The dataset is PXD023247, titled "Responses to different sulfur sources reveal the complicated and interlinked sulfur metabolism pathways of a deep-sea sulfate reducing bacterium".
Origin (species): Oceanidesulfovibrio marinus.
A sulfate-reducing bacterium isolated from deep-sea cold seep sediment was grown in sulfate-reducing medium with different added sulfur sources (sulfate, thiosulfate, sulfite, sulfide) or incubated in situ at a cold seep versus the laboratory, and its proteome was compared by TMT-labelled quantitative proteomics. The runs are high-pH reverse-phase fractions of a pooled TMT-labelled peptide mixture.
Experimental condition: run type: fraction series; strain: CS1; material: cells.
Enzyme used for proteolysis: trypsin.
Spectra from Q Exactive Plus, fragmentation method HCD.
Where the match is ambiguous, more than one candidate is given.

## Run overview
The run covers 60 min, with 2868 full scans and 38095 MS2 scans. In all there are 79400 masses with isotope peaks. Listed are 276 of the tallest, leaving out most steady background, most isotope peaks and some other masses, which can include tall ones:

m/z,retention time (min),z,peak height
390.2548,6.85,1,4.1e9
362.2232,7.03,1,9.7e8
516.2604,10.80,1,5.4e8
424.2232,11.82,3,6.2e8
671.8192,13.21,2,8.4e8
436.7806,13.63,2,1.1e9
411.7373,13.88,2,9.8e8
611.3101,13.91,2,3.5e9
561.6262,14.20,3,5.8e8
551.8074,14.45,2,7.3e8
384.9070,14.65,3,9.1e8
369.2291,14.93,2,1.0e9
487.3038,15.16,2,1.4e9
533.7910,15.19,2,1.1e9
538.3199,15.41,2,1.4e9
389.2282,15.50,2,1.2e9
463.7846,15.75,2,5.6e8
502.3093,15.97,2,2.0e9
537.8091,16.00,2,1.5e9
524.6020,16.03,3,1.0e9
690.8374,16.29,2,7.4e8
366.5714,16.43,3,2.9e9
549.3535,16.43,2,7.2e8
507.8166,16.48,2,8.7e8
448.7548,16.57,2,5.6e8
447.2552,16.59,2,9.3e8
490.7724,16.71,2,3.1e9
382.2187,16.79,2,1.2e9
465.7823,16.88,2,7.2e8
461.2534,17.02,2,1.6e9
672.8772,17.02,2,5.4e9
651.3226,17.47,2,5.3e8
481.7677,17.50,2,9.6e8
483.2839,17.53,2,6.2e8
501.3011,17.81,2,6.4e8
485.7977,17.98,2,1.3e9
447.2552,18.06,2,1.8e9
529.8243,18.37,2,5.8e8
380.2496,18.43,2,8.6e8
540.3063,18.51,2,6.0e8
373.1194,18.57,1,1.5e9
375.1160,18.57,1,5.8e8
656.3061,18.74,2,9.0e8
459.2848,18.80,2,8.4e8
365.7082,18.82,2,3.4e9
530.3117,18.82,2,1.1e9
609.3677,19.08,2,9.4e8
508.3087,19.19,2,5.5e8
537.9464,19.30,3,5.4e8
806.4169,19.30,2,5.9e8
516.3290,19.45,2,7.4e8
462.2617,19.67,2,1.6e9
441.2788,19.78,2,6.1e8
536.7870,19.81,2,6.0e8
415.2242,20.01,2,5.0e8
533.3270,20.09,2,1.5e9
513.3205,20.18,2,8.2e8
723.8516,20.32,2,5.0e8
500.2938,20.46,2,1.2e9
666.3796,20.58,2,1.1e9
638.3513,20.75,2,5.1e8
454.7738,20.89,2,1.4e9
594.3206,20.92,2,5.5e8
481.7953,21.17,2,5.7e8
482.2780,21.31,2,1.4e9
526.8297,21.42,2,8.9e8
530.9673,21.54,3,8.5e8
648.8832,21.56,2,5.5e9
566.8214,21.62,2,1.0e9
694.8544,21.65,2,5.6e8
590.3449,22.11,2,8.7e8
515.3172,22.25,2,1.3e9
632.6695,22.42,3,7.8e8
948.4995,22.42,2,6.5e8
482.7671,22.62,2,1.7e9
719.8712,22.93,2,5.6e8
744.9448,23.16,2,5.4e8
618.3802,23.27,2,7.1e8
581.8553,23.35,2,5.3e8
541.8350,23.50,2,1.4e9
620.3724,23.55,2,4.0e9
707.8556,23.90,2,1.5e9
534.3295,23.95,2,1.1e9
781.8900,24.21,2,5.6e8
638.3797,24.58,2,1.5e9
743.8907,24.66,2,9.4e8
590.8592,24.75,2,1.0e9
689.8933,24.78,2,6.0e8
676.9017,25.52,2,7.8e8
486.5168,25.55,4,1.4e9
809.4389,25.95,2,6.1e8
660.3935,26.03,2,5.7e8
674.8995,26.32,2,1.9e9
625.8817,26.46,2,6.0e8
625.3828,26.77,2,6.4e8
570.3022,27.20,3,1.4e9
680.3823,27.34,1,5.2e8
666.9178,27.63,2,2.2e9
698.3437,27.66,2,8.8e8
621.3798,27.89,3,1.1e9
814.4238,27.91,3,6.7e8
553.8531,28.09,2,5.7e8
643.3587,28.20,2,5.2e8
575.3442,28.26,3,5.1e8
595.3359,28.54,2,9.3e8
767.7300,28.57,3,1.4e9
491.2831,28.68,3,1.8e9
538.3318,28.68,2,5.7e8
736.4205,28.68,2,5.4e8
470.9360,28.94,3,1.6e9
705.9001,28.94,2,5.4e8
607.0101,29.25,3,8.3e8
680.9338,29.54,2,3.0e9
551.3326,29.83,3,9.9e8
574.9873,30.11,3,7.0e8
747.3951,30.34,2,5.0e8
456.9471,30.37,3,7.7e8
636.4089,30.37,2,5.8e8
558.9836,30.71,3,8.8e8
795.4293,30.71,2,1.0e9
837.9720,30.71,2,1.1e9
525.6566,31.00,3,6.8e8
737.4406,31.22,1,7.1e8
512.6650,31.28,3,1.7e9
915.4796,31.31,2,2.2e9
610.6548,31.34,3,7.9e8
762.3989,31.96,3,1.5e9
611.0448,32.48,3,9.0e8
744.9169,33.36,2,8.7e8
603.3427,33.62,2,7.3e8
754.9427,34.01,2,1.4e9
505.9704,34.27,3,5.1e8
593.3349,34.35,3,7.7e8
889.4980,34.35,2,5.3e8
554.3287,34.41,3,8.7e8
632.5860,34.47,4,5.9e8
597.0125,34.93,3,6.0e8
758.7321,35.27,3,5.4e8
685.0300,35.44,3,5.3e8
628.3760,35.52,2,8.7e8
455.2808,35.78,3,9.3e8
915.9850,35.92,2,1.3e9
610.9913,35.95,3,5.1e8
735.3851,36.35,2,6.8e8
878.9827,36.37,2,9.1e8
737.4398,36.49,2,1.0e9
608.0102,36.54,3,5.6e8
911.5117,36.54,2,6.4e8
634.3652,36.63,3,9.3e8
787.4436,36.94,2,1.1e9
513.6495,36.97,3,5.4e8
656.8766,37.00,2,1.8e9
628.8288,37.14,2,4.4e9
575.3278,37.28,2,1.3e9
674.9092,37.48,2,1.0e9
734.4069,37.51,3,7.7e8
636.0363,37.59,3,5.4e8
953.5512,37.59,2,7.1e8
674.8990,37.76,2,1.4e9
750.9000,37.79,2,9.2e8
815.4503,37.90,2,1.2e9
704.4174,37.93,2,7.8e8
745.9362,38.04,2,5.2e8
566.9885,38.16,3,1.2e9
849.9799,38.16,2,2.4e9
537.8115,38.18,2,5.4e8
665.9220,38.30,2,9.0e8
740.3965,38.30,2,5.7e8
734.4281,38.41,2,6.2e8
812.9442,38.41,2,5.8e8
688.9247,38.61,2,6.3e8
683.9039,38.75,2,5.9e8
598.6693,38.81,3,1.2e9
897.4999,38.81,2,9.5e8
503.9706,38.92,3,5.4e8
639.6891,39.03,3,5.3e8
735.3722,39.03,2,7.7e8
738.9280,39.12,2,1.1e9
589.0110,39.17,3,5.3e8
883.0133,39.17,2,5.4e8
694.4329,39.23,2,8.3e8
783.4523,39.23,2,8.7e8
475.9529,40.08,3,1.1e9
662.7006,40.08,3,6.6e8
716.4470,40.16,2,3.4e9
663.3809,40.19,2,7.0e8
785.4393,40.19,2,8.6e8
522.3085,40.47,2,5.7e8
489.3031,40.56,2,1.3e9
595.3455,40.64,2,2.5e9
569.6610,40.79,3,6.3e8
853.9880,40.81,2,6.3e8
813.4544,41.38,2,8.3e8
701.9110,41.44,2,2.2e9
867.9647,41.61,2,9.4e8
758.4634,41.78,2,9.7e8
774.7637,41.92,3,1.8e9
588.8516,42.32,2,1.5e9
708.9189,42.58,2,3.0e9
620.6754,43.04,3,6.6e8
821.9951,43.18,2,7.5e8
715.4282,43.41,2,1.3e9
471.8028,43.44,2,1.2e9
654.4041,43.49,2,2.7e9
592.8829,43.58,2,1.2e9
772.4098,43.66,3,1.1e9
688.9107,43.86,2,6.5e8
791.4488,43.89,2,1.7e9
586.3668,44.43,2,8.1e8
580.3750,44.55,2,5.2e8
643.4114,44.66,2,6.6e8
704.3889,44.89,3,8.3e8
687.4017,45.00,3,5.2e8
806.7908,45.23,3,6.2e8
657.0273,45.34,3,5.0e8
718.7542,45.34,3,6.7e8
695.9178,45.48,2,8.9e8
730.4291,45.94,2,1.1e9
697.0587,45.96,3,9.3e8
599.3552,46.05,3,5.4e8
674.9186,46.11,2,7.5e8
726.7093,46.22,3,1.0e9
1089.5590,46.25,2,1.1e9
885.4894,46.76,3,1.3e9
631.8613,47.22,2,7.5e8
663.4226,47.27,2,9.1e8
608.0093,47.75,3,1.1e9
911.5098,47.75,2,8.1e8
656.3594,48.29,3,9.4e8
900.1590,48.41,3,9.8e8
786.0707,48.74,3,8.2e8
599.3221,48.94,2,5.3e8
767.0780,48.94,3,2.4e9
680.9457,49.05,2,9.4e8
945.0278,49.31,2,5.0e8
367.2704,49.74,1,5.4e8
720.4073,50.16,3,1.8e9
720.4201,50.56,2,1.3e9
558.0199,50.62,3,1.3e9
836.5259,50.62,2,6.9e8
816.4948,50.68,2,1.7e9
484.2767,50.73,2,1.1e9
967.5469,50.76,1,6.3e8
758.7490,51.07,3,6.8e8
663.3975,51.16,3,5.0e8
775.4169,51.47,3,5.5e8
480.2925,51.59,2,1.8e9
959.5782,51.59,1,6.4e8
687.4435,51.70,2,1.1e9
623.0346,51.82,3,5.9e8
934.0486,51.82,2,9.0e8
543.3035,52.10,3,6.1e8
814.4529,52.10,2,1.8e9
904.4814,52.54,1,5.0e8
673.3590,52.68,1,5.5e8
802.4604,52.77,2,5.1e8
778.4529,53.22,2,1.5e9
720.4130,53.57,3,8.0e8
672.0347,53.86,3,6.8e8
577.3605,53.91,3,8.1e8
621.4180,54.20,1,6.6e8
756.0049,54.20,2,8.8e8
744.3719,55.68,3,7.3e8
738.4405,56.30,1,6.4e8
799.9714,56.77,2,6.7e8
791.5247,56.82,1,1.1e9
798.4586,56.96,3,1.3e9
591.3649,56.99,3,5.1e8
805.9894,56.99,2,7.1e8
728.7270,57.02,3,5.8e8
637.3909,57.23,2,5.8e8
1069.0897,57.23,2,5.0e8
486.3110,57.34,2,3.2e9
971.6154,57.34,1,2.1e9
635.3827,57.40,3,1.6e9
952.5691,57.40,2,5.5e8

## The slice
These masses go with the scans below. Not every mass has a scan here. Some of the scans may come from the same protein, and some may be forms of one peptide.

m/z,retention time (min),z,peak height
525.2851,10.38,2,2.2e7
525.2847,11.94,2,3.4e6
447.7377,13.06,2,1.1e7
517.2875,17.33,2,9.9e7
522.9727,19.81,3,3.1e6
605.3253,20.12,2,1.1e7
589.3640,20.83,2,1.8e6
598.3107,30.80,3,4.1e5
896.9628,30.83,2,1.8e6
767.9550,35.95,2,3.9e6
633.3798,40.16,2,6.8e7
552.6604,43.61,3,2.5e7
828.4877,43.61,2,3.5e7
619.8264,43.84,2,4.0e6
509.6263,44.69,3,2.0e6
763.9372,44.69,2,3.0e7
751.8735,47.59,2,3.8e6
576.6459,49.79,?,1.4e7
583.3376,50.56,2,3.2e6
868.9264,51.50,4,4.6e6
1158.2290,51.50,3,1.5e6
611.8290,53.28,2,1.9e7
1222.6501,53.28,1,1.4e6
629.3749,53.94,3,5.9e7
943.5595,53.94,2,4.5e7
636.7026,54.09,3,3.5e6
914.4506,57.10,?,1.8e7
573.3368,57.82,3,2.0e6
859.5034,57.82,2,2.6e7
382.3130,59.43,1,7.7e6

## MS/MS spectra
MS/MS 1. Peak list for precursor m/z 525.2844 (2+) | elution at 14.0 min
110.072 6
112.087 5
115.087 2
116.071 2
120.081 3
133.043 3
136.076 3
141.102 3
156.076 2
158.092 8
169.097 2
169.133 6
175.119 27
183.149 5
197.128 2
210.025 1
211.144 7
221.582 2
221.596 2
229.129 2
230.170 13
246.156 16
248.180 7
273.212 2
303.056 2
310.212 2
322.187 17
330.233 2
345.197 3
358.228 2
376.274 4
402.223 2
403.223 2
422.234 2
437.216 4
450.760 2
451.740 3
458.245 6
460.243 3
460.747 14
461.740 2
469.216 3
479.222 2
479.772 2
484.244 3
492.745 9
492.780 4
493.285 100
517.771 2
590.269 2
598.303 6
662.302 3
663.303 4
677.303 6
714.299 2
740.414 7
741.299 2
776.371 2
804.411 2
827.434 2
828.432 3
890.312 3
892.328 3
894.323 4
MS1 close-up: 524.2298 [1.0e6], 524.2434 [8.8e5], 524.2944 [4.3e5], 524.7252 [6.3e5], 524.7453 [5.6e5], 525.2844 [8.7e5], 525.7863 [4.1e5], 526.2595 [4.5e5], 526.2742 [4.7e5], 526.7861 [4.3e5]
First choice: [TMT6plex]-QGM[Oxidation]LEAR (good)
Protein: Transcription elongation factor GreA (greA, A0A6P1ZF52)
Assignments:
mz,ion
112.087,Imm-R-NH3
158.092,y1-NH3
175.119,y1
229.129,y2-NH3
230.170,intact tag
246.156,y2
330.233,a1
358.228,b1
493.285,p-CH4SO++
740.414,b5-CH4SO
804.411,b5

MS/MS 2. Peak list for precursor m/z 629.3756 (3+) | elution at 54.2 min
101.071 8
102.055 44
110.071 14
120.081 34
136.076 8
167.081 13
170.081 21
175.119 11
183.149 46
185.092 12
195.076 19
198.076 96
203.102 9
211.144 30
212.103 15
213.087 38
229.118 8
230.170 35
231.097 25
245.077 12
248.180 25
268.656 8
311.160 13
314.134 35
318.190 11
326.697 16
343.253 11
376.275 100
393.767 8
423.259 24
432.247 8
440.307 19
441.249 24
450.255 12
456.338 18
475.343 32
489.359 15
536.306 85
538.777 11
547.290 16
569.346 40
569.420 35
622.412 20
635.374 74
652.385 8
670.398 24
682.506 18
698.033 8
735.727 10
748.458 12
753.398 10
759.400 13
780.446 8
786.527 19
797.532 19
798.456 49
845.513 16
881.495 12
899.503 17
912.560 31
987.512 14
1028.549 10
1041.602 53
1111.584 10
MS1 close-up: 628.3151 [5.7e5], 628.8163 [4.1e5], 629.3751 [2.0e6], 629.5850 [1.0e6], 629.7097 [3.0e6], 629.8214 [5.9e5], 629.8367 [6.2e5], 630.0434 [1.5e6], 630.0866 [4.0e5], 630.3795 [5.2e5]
First choice: [TMT6plex]-ILILDDEPIVC[Carbamidomethyl]K[TMT6plex] (firm)
Protein: Response regulator (DQK91_17815, A0A6P1ZD90)
Assignments:
mz,ion
102.055,Imm-E
230.170,intact tag
268.656,y2++
318.190,y3++
343.253,b1
376.275,y1
423.259,y5++
456.338,b2
536.306,y2
569.420,b3
635.374,y3
682.506,b4
748.458,y4
797.532,b5
845.513,y5
912.560,b6
1041.602,b7

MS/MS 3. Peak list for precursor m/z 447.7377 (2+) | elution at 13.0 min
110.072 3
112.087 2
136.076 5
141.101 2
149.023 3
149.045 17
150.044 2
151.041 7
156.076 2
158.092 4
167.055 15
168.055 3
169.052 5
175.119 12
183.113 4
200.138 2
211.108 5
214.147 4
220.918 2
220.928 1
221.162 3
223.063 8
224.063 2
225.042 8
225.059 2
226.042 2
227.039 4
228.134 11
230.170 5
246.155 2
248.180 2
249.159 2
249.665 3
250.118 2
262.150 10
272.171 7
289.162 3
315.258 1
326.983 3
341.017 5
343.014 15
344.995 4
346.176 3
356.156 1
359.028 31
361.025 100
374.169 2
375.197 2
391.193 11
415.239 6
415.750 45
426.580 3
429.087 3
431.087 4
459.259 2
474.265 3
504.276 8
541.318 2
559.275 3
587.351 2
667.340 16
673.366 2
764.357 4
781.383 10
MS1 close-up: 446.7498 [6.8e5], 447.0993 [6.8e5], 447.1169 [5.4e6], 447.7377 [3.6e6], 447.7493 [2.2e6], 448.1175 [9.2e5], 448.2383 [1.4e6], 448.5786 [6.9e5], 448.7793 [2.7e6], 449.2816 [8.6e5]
First choice: INYIESR (firm)
Protein: Transcription elongation factor GreA (greA, A0A6P1ZF52)
Assignments:
mz,ion
112.087,Imm-R-NH3
136.076,Imm-Y
158.092,y1-NH3
175.119,y1
200.138,a2
211.108,b2-NH3
228.134,b2
262.150,y2
374.169,b3-NH3
391.193,b3
504.276,b4
667.340,y5
764.357,y6-NH3
781.383,y6

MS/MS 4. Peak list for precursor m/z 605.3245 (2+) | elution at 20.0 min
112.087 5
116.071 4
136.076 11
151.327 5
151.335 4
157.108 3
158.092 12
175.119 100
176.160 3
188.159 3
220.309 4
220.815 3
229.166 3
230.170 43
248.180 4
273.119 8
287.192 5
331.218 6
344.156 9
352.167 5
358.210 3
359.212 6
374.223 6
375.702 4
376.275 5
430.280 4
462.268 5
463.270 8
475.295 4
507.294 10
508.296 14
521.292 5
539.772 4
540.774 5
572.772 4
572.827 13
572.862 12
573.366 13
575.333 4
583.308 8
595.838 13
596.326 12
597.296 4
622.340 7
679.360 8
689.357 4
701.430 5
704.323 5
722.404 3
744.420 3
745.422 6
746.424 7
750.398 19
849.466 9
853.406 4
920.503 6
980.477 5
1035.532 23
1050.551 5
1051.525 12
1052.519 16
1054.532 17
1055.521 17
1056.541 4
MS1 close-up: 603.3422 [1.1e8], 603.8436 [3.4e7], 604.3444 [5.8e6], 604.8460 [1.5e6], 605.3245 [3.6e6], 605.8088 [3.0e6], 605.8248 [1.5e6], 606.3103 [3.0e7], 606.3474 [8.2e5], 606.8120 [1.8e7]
First choice: [TMT6plex]-GSFTGAVADR (firm)
Protein: Sigma-54-dependent Fis family transcriptional regulator (DQK91_10480, A0A6P1ZGY1)
Assignments:
mz,ion
112.087,Imm-R-NH3
157.108,y1-H2O
158.092,y1-NH3
175.119,y1
230.170,intact tag
273.119,y2-NH3
287.192,b1
344.156,y3-NH3
374.223,b2
521.292,b3
622.340,b4
679.360,b5
689.357,y7
722.404,a6
750.398,b6
849.466,b7
920.503,b8
1035.532,b9

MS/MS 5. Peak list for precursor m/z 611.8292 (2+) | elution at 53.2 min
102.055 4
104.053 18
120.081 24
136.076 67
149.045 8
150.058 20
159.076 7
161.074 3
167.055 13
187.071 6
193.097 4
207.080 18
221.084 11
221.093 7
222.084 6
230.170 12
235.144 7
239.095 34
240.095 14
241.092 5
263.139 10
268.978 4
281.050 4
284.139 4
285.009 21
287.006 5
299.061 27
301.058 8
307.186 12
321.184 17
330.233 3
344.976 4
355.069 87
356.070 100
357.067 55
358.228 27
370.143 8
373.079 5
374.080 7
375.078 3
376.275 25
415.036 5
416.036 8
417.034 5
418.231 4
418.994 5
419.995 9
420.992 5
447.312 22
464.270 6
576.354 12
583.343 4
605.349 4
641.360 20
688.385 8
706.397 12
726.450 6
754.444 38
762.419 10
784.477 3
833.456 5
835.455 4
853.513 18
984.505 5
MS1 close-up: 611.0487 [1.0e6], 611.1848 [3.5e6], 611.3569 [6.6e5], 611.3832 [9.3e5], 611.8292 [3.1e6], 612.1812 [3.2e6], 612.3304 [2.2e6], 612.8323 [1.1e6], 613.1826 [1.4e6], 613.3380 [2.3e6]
First choice: [TMT6plex]-QPWIVYGM (firm)
Protein: Cytochrome ubiquinol oxidase subunit I (E8L03_10240, A0ABX6NGE3)
Assignments:
mz,ion
104.053,Imm-M
136.076,Imm-Y
150.058,y1
207.080,y2
230.170,intact tag
330.233,a1
358.228,b1
370.143,y3
641.360,b3
726.450,a4
754.444,b4
853.513,b5

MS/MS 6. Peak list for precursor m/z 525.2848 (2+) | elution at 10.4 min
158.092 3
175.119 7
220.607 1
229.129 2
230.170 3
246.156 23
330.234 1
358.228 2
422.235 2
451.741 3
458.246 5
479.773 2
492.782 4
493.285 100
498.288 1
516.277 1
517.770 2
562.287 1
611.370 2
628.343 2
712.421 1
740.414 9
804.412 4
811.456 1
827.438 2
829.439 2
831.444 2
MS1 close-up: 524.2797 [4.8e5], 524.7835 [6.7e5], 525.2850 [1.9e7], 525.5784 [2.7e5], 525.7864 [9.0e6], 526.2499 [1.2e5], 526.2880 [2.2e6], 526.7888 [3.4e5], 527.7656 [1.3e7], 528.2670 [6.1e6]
The same precursor as scan 1, but 4 min earlier. The peaks in common include scan 1's b1, b5, y1 and y2.
First choice: [TMT6plex]-QGM[Oxidation]LEAR (firm)
Protein: Transcription elongation factor GreA (greA, A0A6P1ZF52)
Assignments:
mz,ion
158.092,y1-NH3
175.119,y1
229.129,y2-NH3
230.170,intact tag
246.156,y2
330.234,a1
358.228,b1
493.285,p-CH4SO++
498.288,b3-CH4SO
516.277,p-H2O++
562.287,b3
611.370,b4-CH4SO
628.343,y6-CH4SO
740.414,b5-CH4SO
804.412,b5
811.456,b6-CH4SO

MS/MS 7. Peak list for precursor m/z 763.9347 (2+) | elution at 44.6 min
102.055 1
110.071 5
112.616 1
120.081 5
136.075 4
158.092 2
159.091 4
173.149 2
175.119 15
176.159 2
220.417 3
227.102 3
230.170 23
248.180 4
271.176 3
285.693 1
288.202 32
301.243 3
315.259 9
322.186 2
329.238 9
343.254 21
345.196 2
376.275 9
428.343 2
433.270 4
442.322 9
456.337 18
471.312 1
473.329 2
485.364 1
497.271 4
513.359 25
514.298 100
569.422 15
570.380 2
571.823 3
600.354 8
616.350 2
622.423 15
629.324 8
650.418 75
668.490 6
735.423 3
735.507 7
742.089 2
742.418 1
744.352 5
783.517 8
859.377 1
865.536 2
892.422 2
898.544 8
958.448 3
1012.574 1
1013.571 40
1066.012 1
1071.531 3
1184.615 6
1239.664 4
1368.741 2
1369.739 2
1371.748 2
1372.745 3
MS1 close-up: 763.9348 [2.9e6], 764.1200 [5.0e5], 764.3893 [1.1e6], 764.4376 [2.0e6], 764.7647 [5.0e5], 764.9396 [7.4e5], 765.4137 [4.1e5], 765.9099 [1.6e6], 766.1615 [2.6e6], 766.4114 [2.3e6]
First choice: [TMT6plex]-ILIVDDDPEIR (firm)
Protein: Sigma-54-dependent Fis family transcriptional regulator (DQK91_10480, A0A6P1ZGY1)
Assignments:
mz,ion
102.055,Imm-E
158.092,y1-NH3
175.119,y1
227.102,PE internal
230.170,intact tag
271.176,y2-NH3
288.202,y2
315.259,a1
343.254,b1
428.343,a2
456.337,b2
497.271,y4-NH3
514.298,y4
569.422,b3
629.324,y5
668.490,b4
744.352,y6
783.517,b5
859.377,y7
898.544,b6
958.448,y8
1013.571,b7
1071.531,y9
1184.615,y10
1239.664,b9

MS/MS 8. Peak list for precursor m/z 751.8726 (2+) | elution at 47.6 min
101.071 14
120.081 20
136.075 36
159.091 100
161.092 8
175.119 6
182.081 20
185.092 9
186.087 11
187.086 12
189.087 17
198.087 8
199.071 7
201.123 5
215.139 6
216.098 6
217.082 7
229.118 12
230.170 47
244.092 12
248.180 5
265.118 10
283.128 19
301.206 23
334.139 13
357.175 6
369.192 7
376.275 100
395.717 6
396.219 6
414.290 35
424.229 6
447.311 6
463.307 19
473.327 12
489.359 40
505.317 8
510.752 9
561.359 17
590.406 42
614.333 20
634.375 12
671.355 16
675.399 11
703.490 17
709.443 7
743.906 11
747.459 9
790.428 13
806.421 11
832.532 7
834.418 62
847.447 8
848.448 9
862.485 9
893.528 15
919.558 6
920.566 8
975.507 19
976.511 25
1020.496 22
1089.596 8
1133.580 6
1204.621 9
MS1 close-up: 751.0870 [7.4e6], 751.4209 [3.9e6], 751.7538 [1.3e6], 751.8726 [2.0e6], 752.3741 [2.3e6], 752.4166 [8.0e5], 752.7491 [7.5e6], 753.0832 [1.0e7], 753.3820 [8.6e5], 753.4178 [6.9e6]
First choice: [TMT6plex]-APTDGYWLSTY (firm)
Protein: Tripartite tricarboxylate transporter substrate binding protein (DQK91_05190, A0A6P1ZKE3)
Assignments:
mz,ion
136.075,Imm-Y
159.091,Imm-W
182.081,y1
230.170,intact tag
265.118,y2-H2O
283.128,y2
301.206,b1
614.333,b4
671.355,b5
806.421,a6
834.418,b6
1020.496,b7
1133.580,b8

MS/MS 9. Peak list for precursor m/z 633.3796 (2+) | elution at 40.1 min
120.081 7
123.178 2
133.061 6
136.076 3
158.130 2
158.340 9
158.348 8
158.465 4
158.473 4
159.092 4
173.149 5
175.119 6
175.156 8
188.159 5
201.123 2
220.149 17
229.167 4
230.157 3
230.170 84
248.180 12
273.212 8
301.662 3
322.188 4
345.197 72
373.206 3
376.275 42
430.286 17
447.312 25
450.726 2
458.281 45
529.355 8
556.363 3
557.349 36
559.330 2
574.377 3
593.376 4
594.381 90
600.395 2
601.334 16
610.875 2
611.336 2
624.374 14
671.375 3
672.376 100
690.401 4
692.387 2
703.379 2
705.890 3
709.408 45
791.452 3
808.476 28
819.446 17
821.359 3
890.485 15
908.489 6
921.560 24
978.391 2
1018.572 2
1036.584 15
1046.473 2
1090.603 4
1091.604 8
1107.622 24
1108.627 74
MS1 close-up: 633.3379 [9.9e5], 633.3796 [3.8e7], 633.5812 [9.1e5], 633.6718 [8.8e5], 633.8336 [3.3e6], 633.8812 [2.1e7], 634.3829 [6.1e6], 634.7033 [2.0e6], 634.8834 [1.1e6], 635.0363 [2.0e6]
First choice: [TMT6plex]-DLVDFAK[TMT6plex] (firm)
Protein: Tripartite tricarboxylate transporter substrate binding protein (DQK91_05190, A0A6P1ZKE3)
Assignments:
mz,ion
120.081,Imm-F
230.170,intact tag
345.197,b1
376.275,y1
430.286,a2
447.312,y2
458.281,b2
529.355,a3
557.349,b3
594.381,y3
624.374,p-H2O++
672.376,b4
692.387,y4-NH3
709.408,y4
791.452,y5-NH3
808.476,y5
819.446,b5
890.485,b6
921.560,y6

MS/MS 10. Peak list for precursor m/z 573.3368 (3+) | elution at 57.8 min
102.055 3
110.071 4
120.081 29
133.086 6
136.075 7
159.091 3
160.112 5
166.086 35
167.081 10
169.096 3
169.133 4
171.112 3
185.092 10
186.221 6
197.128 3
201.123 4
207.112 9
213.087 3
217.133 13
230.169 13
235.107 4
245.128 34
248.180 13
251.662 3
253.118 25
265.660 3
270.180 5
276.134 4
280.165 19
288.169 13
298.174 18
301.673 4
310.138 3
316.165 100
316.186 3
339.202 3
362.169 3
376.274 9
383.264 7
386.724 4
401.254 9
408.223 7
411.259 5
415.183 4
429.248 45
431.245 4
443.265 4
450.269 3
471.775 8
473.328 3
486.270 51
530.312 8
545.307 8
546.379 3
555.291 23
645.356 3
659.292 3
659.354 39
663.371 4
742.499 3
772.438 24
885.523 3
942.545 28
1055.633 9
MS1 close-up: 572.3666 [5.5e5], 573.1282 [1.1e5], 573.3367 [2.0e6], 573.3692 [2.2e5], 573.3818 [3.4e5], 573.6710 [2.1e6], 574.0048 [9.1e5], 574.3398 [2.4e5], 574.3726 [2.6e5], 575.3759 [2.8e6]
First choice: [TMT6plex]-NSVELLGIPSLLSF (firm)
Protein: Cytochrome ubiquinol oxidase subunit I (E8L03_10240, A0ABX6NGE3)
Assignments:
mz,ion
102.055,Imm-E
120.081,Imm-F
166.086,y1
230.169,intact tag
235.107,y2-H2O
253.118,y2
280.165,IPS-H2O internal
298.174,IPS internal
411.259,IPSL internal
431.245,b2
530.312,b3
645.356,y6-H2O
659.354,b4
663.371,y6
772.438,b5
885.523,b6
942.545,b7
1055.633,b8

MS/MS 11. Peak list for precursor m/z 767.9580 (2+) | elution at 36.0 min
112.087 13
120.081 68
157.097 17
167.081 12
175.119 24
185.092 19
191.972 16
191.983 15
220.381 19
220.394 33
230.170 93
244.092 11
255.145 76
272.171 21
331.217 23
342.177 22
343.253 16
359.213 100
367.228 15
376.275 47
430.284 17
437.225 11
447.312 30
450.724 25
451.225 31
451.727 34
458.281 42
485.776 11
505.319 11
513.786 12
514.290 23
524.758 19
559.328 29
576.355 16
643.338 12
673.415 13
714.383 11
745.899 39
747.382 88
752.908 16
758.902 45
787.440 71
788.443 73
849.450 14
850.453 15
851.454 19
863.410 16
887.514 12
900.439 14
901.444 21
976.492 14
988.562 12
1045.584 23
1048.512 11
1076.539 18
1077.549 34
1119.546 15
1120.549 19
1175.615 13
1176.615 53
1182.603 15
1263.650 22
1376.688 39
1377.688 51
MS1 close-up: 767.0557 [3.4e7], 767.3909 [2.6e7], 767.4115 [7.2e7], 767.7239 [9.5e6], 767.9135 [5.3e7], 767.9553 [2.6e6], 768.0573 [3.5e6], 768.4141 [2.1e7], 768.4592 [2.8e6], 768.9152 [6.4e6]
First choice: [TMT6plex]-IVTTLASDEK[TMT6plex] (tentative)
Protein: Tripartite tricarboxylate transporter substrate binding protein (DQK91_05190, A0A6P1ZKE3), if the peptide is right
Assignments:
mz,ion
230.170,intact tag
343.253,b1
376.275,y1
505.319,y2
1175.615,y9-NH3
Another precursor seems to contribute: [TMT6plex]-EVTIDVTGMSPR (2+), giving y1 175.119, y2 272.171, b2 458.281, b3 559.328, y7 747.382, b5 787.440, y10 1076.539

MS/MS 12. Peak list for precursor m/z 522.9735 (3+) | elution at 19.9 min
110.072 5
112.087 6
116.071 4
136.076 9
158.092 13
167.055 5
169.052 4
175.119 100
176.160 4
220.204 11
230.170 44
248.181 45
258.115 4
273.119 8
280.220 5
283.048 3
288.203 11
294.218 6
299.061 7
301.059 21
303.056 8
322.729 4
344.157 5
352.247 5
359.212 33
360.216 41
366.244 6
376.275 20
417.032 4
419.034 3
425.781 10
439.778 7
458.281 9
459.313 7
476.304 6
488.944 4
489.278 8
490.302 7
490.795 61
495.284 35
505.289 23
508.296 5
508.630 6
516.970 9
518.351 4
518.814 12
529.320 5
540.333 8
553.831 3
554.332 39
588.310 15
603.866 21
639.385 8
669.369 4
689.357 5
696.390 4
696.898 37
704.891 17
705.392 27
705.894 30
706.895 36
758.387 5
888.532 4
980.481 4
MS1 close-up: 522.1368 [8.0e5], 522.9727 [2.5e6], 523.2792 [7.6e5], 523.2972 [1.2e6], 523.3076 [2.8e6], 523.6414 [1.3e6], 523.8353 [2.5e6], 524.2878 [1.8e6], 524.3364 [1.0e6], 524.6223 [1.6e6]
First choice: [TMT6plex]-K[TMT6plex]GSFTGAVADR (firm)
Protein: Sigma-54-dependent Fis family transcriptional regulator (DQK91_10480, A0A6P1ZGY1)
Assignments:
mz,ion
112.087,Imm-R-NH3
158.092,y1-NH3
175.119,y1
230.170,intact tag
273.119,y2-NH3
294.218,b1++
322.729,b2++
344.157,y3-NH3
366.244,b3++
439.778,b4++
490.302,b5++
516.970,p-H2O+++
518.814,b6++
554.332,b7++
588.310,y6
603.866,b8++
639.385,b9++
689.357,y7
696.898,b10++
980.481,y10

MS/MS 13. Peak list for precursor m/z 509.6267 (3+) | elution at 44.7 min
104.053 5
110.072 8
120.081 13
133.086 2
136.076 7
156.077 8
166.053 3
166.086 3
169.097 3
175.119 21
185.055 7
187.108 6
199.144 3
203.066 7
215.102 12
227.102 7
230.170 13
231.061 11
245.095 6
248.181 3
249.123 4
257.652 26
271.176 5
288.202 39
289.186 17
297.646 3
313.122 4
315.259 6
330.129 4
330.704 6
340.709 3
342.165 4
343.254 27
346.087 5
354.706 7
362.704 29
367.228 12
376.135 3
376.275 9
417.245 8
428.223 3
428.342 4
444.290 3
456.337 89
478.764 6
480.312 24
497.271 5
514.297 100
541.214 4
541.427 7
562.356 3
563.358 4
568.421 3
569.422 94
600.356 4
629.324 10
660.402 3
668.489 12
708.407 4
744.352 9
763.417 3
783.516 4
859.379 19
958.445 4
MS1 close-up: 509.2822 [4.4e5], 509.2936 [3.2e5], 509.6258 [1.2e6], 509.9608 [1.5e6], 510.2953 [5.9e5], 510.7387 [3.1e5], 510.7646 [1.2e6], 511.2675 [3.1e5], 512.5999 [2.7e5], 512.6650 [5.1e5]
The same neutral mass as scan 7, in a different charge state and at about the same time. The peaks in common include that scan's b5, y1, y2, y4, y5, y6, y7 and y8.
First choice: [TMT6plex]-ILIVDDDPEIR (firm)
Protein: Sigma-54-dependent Fis family transcriptional regulator (DQK91_10480, A0A6P1ZGY1)
Assignments:
mz,ion
175.119,y1
187.108,VD-CO internal
203.066,DD-CO internal
215.102,VD internal
227.102,PE internal
230.170,intact tag
231.061,DD internal
257.652,y4++
271.176,y2-NH3
288.202,y2
315.259,a1
330.129,VDD internal
343.254,b1
346.087,DDD internal
417.245,y3
428.342,a2
456.337,b2
497.271,y4-NH3
514.297,y4
541.427,a3
569.422,b3
629.324,y5
668.489,b4
744.352,y6
783.516,b5
859.379,y7
958.445,y8

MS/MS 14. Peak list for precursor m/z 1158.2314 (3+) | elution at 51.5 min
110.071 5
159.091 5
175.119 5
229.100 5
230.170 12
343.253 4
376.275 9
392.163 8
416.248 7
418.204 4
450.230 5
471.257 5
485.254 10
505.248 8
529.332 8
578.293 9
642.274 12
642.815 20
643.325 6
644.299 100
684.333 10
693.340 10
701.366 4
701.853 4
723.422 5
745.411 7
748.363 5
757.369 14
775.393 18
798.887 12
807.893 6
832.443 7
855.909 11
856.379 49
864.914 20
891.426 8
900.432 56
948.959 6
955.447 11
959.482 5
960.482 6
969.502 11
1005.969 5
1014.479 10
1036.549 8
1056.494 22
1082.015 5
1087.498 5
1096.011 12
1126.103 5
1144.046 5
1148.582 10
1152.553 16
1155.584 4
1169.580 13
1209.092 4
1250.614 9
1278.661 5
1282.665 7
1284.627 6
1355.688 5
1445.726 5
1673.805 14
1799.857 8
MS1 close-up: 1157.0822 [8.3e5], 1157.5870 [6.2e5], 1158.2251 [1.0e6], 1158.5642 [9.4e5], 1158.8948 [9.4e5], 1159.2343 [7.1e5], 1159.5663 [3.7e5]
First choice: [TMT6plex]-LAAMESHWETQTNAPMYLITVPDPENER (firm)
Protein: Cytochrome ubiquinol oxidase subunit I (E8L03_10240, A0ABX6NGE3)
Assignments:
mz,ion
110.071,Imm-H
159.091,Imm-W
175.119,y1
229.100,PM internal
230.170,intact tag
343.253,b1
392.163,PMY internal
418.204,y3
485.254,b7++
505.248,PMYL internal
578.293,b8++
642.815,b9++
644.299,y5
684.333,b10-H2O++
693.340,b10++
745.411,b5
748.363,b11-H2O++
757.369,b11++
798.887,b12-H2O++
807.893,b12++
832.443,b6
855.909,b13-H2O++
856.379,y7
864.914,b13++
891.426,b14-H2O++
900.432,b14++
948.959,b15++
955.447,y8
969.502,b7
1005.969,b16-NH3++
1014.479,b16++
1056.494,y9
1087.498,b17-NH3++
1096.011,b17++
1144.046,b18-NH3++
1152.553,b18++
1155.584,b8
1169.580,y10
1209.092,b19++
1250.614,b20-H2O++
1282.665,y11
1284.627,b9
1445.726,y12
1673.805,y14
1799.857,b14

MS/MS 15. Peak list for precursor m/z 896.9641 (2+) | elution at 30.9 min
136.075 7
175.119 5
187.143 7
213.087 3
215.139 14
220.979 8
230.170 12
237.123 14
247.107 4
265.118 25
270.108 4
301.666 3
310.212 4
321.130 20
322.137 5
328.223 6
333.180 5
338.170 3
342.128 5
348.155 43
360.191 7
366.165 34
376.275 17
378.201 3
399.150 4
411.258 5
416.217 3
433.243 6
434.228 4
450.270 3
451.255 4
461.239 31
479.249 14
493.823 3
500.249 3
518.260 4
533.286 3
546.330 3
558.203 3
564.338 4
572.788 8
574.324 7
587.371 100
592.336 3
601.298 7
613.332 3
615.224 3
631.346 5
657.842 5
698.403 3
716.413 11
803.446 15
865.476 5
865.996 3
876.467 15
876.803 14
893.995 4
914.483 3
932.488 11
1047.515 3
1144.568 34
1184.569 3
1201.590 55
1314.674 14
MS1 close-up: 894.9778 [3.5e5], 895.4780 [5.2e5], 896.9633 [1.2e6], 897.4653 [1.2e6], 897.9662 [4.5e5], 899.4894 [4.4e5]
First choice: TYTLLGPDESEPNK[TMT6plex] (firm)
Protein: Transcription elongation factor GreA (greA, A0A6P1ZF52)
Assignments:
mz,ion
136.075,Imm-Y
187.143,TL-CO internal
213.087,PD internal
215.139,TL internal
230.170,intact tag
237.123,a2
247.107,b2-H2O
265.118,b2
270.108,GPD internal
310.212,TLL-H2O internal
328.223,TLL internal
338.170,a3
342.128,PDE internal
348.155,b3-H2O
360.191,YTL-H2O internal
366.165,b3
376.275,y1
378.201,YTL internal
399.150,GPDE internal
451.255,a4
461.239,b4-H2O
479.249,b4
558.203,PDESE internal
564.338,a5
572.788,y8++
574.324,b5-H2O
587.371,y3
592.336,b5
601.298,y9++
631.346,b6-H2O
657.842,y10++
698.403,y4-H2O
716.413,y4
803.446,y5
914.483,y6-H2O
932.488,y6
1047.515,y7
1144.568,y8
1184.569,y9-NH3
1201.590,y9
1314.674,y10

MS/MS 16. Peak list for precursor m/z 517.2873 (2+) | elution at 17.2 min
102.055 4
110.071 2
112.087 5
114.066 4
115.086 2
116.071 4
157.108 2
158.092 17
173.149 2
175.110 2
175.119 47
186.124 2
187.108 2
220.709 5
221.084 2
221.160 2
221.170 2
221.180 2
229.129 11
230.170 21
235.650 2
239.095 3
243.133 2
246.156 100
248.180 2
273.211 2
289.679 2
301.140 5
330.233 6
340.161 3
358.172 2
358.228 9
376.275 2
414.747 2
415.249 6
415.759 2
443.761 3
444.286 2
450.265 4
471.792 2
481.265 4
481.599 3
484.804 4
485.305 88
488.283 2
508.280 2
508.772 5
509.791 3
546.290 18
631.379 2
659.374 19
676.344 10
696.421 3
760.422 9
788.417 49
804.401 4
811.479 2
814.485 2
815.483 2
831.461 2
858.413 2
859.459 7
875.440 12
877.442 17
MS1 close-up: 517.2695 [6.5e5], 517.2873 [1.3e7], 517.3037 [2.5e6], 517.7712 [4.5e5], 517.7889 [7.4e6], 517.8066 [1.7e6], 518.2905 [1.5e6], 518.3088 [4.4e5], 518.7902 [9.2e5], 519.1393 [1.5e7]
Compared with scan 1, this peptide measures about 15.99 Da lighter. Recurring here: that scan's b1, y1 and y2. Shifted by that mass: that scan's b5 to 788.417.
First choice: [TMT6plex]-QGMLEAR (firm)
Protein: Transcription elongation factor GreA (greA, A0A6P1ZF52)
Assignments:
mz,ion
102.055,Imm-E
112.087,Imm-R-NH3
157.108,y1-H2O
158.092,y1-NH3
175.119,y1
229.129,y2-NH3
230.170,intact tag
243.133,LE internal
246.156,y2
330.233,a1
358.172,y3-NH3
358.228,b1
415.249,b2
488.283,y4
508.280,p-H2O++
508.772,p-NH3++
546.290,b3
631.379,a4
659.374,b4
676.344,y6
760.422,a5
788.417,b5
831.461,a6
859.459,b6

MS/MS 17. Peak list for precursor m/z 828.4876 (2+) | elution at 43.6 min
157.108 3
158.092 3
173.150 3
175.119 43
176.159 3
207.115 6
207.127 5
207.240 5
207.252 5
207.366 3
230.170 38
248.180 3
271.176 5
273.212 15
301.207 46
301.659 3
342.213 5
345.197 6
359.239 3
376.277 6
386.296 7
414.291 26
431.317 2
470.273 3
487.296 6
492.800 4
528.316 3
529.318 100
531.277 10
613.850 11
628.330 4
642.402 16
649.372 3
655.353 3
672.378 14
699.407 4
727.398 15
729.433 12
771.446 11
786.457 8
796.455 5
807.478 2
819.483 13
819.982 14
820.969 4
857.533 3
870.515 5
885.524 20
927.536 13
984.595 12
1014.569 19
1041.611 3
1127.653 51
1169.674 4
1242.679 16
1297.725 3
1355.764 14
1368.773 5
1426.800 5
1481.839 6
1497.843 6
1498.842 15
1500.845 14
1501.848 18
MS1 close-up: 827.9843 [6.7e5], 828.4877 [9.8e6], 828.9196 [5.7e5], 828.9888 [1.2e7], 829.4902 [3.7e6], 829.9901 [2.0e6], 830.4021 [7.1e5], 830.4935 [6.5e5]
First choice: [TMT6plex]-ALDLSGVVGQGAAIR (firm)
Protein: Sigma-54-dependent Fis family transcriptional regulator (DQK91_10480, A0A6P1ZGY1)
Assignments:
mz,ion
157.108,y1-H2O
158.092,y1-NH3
175.119,y1
230.170,intact tag
271.176,y2-NH3
273.212,a1
301.207,b1
342.213,y3-NH3
359.239,y3
386.296,a2
414.291,b2
470.273,y5-NH3
487.296,y5
529.318,b3
642.402,b4
655.353,y7-NH3
672.378,y7
729.433,b5
771.446,y8
786.457,b6
819.483,p-H2O++
819.982,p-H2O++ 13C
857.533,a7
870.515,y9
885.524,b7
927.536,y10
984.595,b8
1014.569,y11
1041.611,b9
1127.653,y12
1169.674,b10
1242.679,y13
1297.725,b12
1355.764,y14
1368.773,b13
1481.839,b14

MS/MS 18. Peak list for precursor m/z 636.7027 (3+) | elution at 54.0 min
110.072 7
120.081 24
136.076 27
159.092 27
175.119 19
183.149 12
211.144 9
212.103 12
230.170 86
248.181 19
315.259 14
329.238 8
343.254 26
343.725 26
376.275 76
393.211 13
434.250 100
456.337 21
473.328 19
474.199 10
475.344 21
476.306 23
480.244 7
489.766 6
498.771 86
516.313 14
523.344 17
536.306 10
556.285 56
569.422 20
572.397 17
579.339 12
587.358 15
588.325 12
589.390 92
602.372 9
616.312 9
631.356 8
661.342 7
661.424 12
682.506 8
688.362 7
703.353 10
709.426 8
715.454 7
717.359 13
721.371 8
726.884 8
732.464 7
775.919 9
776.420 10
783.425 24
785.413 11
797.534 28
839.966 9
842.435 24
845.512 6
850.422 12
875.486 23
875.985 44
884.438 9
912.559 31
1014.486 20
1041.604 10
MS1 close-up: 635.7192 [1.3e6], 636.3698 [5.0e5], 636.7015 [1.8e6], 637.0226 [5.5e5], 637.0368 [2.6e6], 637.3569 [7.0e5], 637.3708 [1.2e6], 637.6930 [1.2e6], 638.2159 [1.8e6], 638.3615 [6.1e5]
Compared with scan 2, the neutral mass is about 21.98 Da heavier. The peaks in common include that scan's b2, b3, b4, b5, b6, y1, y2 and y5.
First choice: [TMT6plex]-ILILDDEPIVC[Carbamidomethyl]K[TMT6plex] plus a sodium ion in place of a proton (+21.982 Da), site not determined (good)
Protein: Response regulator (DQK91_17815, A0A6P1ZD90)
Assignments:
mz,ion
230.170,intact tag
315.259,a1
343.254,b1
376.275,y1
456.337,b2
489.766,y6-H2O++
498.771,y6++
536.306,y2
556.285,y7++
569.422,b3
682.506,b4
726.884,y10++
783.425,y11++
797.534,b5
845.512,y5
912.559,b6

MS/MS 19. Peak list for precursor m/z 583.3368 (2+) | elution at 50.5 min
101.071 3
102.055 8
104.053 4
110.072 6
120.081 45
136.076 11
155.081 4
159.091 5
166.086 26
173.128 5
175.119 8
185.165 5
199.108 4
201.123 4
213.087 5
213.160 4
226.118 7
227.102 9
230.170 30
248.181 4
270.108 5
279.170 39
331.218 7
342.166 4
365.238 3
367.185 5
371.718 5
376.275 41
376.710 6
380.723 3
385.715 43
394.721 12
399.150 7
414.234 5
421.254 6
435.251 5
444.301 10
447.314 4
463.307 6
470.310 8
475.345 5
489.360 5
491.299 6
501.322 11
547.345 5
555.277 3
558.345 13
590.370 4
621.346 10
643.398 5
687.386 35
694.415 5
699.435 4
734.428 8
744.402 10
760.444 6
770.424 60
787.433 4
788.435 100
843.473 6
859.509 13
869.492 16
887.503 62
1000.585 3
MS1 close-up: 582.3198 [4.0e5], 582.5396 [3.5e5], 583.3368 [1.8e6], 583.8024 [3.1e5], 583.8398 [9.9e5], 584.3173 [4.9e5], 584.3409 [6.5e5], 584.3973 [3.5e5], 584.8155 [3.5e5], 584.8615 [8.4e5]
First choice: [TMT6plex]-TLGGETVIF (firm)
Protein: Transcription elongation factor GreA (greA, A0A6P1ZF52)
Assignments:
mz,ion
102.055,Imm-E
120.081,Imm-F
166.086,y1
173.128,TV-CO internal
185.165,VI-CO internal
201.123,TV internal
213.160,VI internal
230.170,intact tag
279.170,y2
331.218,b1
444.301,b2
501.322,b3
558.345,b4
687.386,b5
760.444,a6
770.424,b6-H2O
788.435,b6
859.509,a7
869.492,b7-H2O
887.503,b7
1000.585,b8

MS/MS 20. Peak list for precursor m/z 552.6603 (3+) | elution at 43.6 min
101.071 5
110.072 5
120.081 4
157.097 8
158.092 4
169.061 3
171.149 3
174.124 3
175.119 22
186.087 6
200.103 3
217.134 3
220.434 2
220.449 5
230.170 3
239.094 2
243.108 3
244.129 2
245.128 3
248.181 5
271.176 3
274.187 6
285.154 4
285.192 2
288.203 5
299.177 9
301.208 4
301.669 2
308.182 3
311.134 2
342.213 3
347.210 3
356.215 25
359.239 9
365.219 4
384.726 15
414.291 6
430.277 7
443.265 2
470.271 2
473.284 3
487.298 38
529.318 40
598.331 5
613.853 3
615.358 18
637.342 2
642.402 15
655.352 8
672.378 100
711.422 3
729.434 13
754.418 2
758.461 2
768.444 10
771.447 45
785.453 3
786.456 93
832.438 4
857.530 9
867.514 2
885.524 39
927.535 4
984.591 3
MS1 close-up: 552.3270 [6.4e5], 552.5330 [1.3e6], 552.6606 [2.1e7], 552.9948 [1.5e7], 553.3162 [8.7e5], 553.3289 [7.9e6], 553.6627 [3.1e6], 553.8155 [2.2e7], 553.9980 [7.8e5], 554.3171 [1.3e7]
Same neutral mass as scan 17, at another charge and at about the same time. Recurring here: that scan's b7, b8, y1, y3, y5, y7, y8 and y10.
First choice: [TMT6plex]-ALDLSGVVGQGAAIR (firm)
Protein: Sigma-54-dependent Fis family transcriptional regulator (DQK91_10480, A0A6P1ZGY1)
Assignments:
mz,ion
101.071,Imm-Q
157.097,GV internal
158.092,y1-NH3
175.119,y1
186.087,GQ internal
200.103,GAA internal
230.170,intact tag
243.108,GQG internal
244.129,SGV internal
271.176,y2-NH3
285.154,VGQ internal
288.203,y2
301.208,b1
308.182,y6++
342.213,y3-NH3
359.239,y3
414.291,b2
430.277,y4
470.271,y5-NH3
487.298,y5
529.318,b3
598.331,y6-NH3
615.358,y6
642.402,b4
655.352,y7-NH3
672.378,y7
711.422,b5-H2O
729.434,b5
754.418,y8-NH3
758.461,a6
768.444,b6-H2O
771.447,y8
786.456,b6
857.530,a7
867.514,b7-H2O
885.524,b7
927.535,y10
984.591,b8

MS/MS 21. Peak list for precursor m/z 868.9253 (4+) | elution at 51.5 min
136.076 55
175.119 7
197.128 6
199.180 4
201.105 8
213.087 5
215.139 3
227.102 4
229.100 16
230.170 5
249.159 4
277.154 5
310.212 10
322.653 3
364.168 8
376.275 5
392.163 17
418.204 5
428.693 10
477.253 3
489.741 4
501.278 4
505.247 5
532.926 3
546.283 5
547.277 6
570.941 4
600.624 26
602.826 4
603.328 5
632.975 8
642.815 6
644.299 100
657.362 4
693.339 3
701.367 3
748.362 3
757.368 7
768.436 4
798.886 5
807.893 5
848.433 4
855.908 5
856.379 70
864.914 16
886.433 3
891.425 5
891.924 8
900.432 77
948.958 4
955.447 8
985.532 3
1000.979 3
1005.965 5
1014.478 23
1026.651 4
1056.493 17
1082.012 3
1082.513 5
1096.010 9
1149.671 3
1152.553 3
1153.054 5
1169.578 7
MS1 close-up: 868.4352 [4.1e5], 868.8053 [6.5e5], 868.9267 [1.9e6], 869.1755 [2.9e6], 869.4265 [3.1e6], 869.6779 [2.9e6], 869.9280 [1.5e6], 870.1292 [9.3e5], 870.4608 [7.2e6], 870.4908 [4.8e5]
The same neutral mass as scan 14, at another charge and at about the same time. The peaks in common include that scan's b18++, y1, y3, y5, y7, y8, y9 and y10.
First choice: [TMT6plex]-LAAMESHWETQTNAPMYLITVPDPENER (firm)
Protein: Cytochrome ubiquinol oxidase subunit I (E8L03_10240, A0ABX6NGE3)
Assignments:
mz,ion
136.076,Imm-Y
175.119,y1
197.128,VP internal
201.105,PM-CO internal
213.087,PD internal
215.139,IT internal
227.102,PE internal
229.100,PM internal
230.170,intact tag
249.159,YL-CO internal
277.154,YL internal
322.653,y5++
392.163,PMY internal
418.204,y3
428.693,y7++
505.247,PMYL internal
642.815,b9++
644.299,y5
693.339,b10++
748.362,b11-H2O++
757.368,b11++
798.886,b12-H2O++
807.893,b12++
855.908,b13-H2O++
856.379,y7
864.914,b13++
891.425,b14-H2O++
891.924,b14-NH3++
900.432,b14++
948.958,b15++
955.447,y8
1005.965,b16-NH3++
1014.478,b16++
1056.493,y9
1096.010,b17++
1152.553,b18++
1153.054,b18++ 13C
1169.578,y10

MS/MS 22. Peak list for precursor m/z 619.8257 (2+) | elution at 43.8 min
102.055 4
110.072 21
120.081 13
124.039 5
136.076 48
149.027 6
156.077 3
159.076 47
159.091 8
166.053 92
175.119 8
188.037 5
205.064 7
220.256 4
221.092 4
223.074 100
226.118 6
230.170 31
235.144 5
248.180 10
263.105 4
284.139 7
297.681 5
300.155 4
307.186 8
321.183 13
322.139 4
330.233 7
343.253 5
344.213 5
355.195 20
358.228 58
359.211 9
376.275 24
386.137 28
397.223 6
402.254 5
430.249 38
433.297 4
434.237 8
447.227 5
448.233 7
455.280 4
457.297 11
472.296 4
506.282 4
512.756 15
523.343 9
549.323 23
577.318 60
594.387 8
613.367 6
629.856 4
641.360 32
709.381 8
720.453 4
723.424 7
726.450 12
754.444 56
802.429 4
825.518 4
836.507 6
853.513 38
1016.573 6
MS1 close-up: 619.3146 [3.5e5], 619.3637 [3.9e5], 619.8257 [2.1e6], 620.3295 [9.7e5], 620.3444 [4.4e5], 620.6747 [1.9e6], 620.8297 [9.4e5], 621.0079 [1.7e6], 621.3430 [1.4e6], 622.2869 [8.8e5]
Relative to scan 5, the neutral mass is about 15.99 Da heavier. Recurring here: scan 5's b1, b3, b4 and b5. Shifted by that mass: that scan's y1 to 166.053, y2 to 223.074, y3 to 386.137.
First choice: [TMT6plex]-QPWIVYGM[Oxidation] (firm)
Protein: Cytochrome ubiquinol oxidase subunit I (E8L03_10240, A0ABX6NGE3)
Assignments:
mz,ion
102.055,y1-CH4SO
136.076,Imm-Y
159.076,y2-CH4SO
159.091,Imm-W
166.053,y1
205.064,y2-H2O
221.092,YG internal
223.074,y2
230.170,intact tag
284.139,PW internal
322.139,y3-CH4SO
330.233,a1
358.228,b1
386.137,y3
397.223,PWI internal
455.280,b2
613.367,a3
641.360,b3
726.450,a4
754.444,b4
825.518,a5
853.513,b5
1016.573,b6

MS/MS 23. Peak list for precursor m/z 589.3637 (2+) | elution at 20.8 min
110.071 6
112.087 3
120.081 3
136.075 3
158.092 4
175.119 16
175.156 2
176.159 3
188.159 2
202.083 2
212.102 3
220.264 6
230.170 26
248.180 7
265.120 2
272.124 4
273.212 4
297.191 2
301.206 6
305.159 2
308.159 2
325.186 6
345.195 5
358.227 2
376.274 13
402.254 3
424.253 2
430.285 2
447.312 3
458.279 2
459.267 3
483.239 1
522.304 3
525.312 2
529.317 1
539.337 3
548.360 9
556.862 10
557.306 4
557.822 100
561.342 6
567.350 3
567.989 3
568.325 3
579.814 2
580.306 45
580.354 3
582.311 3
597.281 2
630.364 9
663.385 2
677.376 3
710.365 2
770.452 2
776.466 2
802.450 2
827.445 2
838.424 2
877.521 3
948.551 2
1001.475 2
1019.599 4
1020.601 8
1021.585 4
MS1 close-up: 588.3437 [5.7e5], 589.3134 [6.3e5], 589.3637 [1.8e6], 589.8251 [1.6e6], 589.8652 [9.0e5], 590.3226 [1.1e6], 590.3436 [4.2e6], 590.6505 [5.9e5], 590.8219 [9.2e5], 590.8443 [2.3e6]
First choice: [TMT6plex]-ATLDTAK[TMT6plex] (firm)
Protein: Response regulator (DQK91_17815, A0A6P1ZD90)
Assignments:
mz,ion
230.170,intact tag
273.212,a1
301.206,b1
376.274,y1
402.254,b2
430.285,y2-NH3
447.312,y2
548.360,y3
580.354,p-H2O++
630.364,b4
663.385,y4
776.466,y5
802.450,b6
877.521,y6

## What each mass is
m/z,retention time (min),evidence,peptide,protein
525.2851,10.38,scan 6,[TMT6plex]-QGM[Oxidation]LEAR,greA
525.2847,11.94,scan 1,[TMT6plex]-QGM[Oxidation]LEAR,greA
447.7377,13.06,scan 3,INYIESR,greA
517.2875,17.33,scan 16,[TMT6plex]-QGMLEAR,greA
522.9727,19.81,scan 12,[TMT6plex]-K[TMT6plex]GSFTGAVADR,Sigma-54-dependent Fis family transcriptional regulator (A0A6P1ZGY1)
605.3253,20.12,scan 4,[TMT6plex]-GSFTGAVADR,Sigma-54-dependent Fis family transcriptional regulator (A0A6P1ZGY1)
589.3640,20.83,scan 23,[TMT6plex]-ATLDTAK[TMT6plex],Response regulator (A0A6P1ZD90)
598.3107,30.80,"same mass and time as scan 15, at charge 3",TYTLLGPDESEPNK[TMT6plex],greA
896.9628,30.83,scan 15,TYTLLGPDESEPNK[TMT6plex],greA
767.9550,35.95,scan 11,[TMT6plex]-IVTTLASDEK[TMT6plex] (uncertain),"Tripartite tricarboxylate transporter substrate binding protein (A0A6P1ZKE3), if the peptide is right"
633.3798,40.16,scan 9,[TMT6plex]-DLVDFAK[TMT6plex],Tripartite tricarboxylate transporter substrate binding protein (A0A6P1ZKE3)
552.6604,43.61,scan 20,[TMT6plex]-ALDLSGVVGQGAAIR,Sigma-54-dependent Fis family transcriptional regulator (A0A6P1ZGY1)
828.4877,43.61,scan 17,[TMT6plex]-ALDLSGVVGQGAAIR,Sigma-54-dependent Fis family transcriptional regulator (A0A6P1ZGY1)
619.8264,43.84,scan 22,[TMT6plex]-QPWIVYGM[Oxidation],Cytochrome ubiquinol oxidase subunit I (A0ABX6NGE3)
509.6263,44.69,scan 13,[TMT6plex]-ILIVDDDPEIR,Sigma-54-dependent Fis family transcriptional regulator (A0A6P1ZGY1)
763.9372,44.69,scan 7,[TMT6plex]-ILIVDDDPEIR,Sigma-54-dependent Fis family transcriptional regulator (A0A6P1ZGY1)
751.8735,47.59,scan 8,[TMT6plex]-APTDGYWLSTY,Tripartite tricarboxylate transporter substrate binding protein (A0A6P1ZKE3)
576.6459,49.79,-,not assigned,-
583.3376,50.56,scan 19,[TMT6plex]-TLGGETVIF,greA
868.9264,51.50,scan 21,[TMT6plex]-LAAMESHWETQTNAPMYLITVPDPENER,Cytochrome ubiquinol oxidase subunit I (A0ABX6NGE3)
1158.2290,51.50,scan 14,[TMT6plex]-LAAMESHWETQTNAPMYLITVPDPENER,Cytochrome ubiquinol oxidase subunit I (A0ABX6NGE3)
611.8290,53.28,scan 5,[TMT6plex]-QPWIVYGM,Cytochrome ubiquinol oxidase subunit I (A0ABX6NGE3)
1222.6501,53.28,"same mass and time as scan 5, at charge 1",[TMT6plex]-QPWIVYGM,Cytochrome ubiquinol oxidase subunit I (A0ABX6NGE3)
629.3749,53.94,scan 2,[TMT6plex]-ILILDDEPIVC[Carbamidomethyl]K[TMT6plex],Response regulator (A0A6P1ZD90)
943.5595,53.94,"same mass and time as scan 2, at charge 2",[TMT6plex]-ILILDDEPIVC[Carbamidomethyl]K[TMT6plex],Response regulator (A0A6P1ZD90)
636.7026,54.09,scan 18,"[TMT6plex]-ILILDDEPIVC[Carbamidomethyl]K[TMT6plex] and a sodium ion in place of a proton (+21.982 Da), position not fixed by the fragments",Response regulator (A0A6P1ZD90)
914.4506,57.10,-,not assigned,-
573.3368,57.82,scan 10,[TMT6plex]-NSVELLGIPSLLSF,Cytochrome ubiquinol oxidase subunit I (A0ABX6NGE3)
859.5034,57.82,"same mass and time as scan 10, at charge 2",[TMT6plex]-NSVELLGIPSLLSF,Cytochrome ubiquinol oxidase subunit I (A0ABX6NGE3)
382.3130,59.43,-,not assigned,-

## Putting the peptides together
- Scans 1, 3, 6, 15, 16 and 19: 4 peptides of Transcription elongation factor GreA (greA, A0A6P1ZF52). These scans cover residues 54-67, 78-86 and 102-115 of its 161 residues.
- Scans 2, 18 and 23: 2 peptides of Response regulator (DQK91_17815, A0A6P1ZD90). These scans cover residues 10-21 and 89-95 of its 144 residues.
- Scans 4, 7, 12, 13, 17 and 20: 4 peptides of Sigma-54-dependent Fis family transcriptional regulator (DQK91_10480, A0A6P1ZGY1). These scans cover residues 4-14, 131-145 and 211-221 of its 479 residues.
- Scans 5, 10, 14, 21 and 22: 3 peptides of Cytochrome ubiquinol oxidase subunit I (E8L03_10240, A0ABX6NGE3). These scans cover residues 250-291 and 379-386 of its 434 residues.
- Scans 8 and 9: 2 peptides of Tripartite tricarboxylate transporter substrate binding protein (DQK91_05190, A0A6P1ZKE3). These scans cover residues 85-95 and 143-149 of its 321 residues. Scan 11 may belong here too.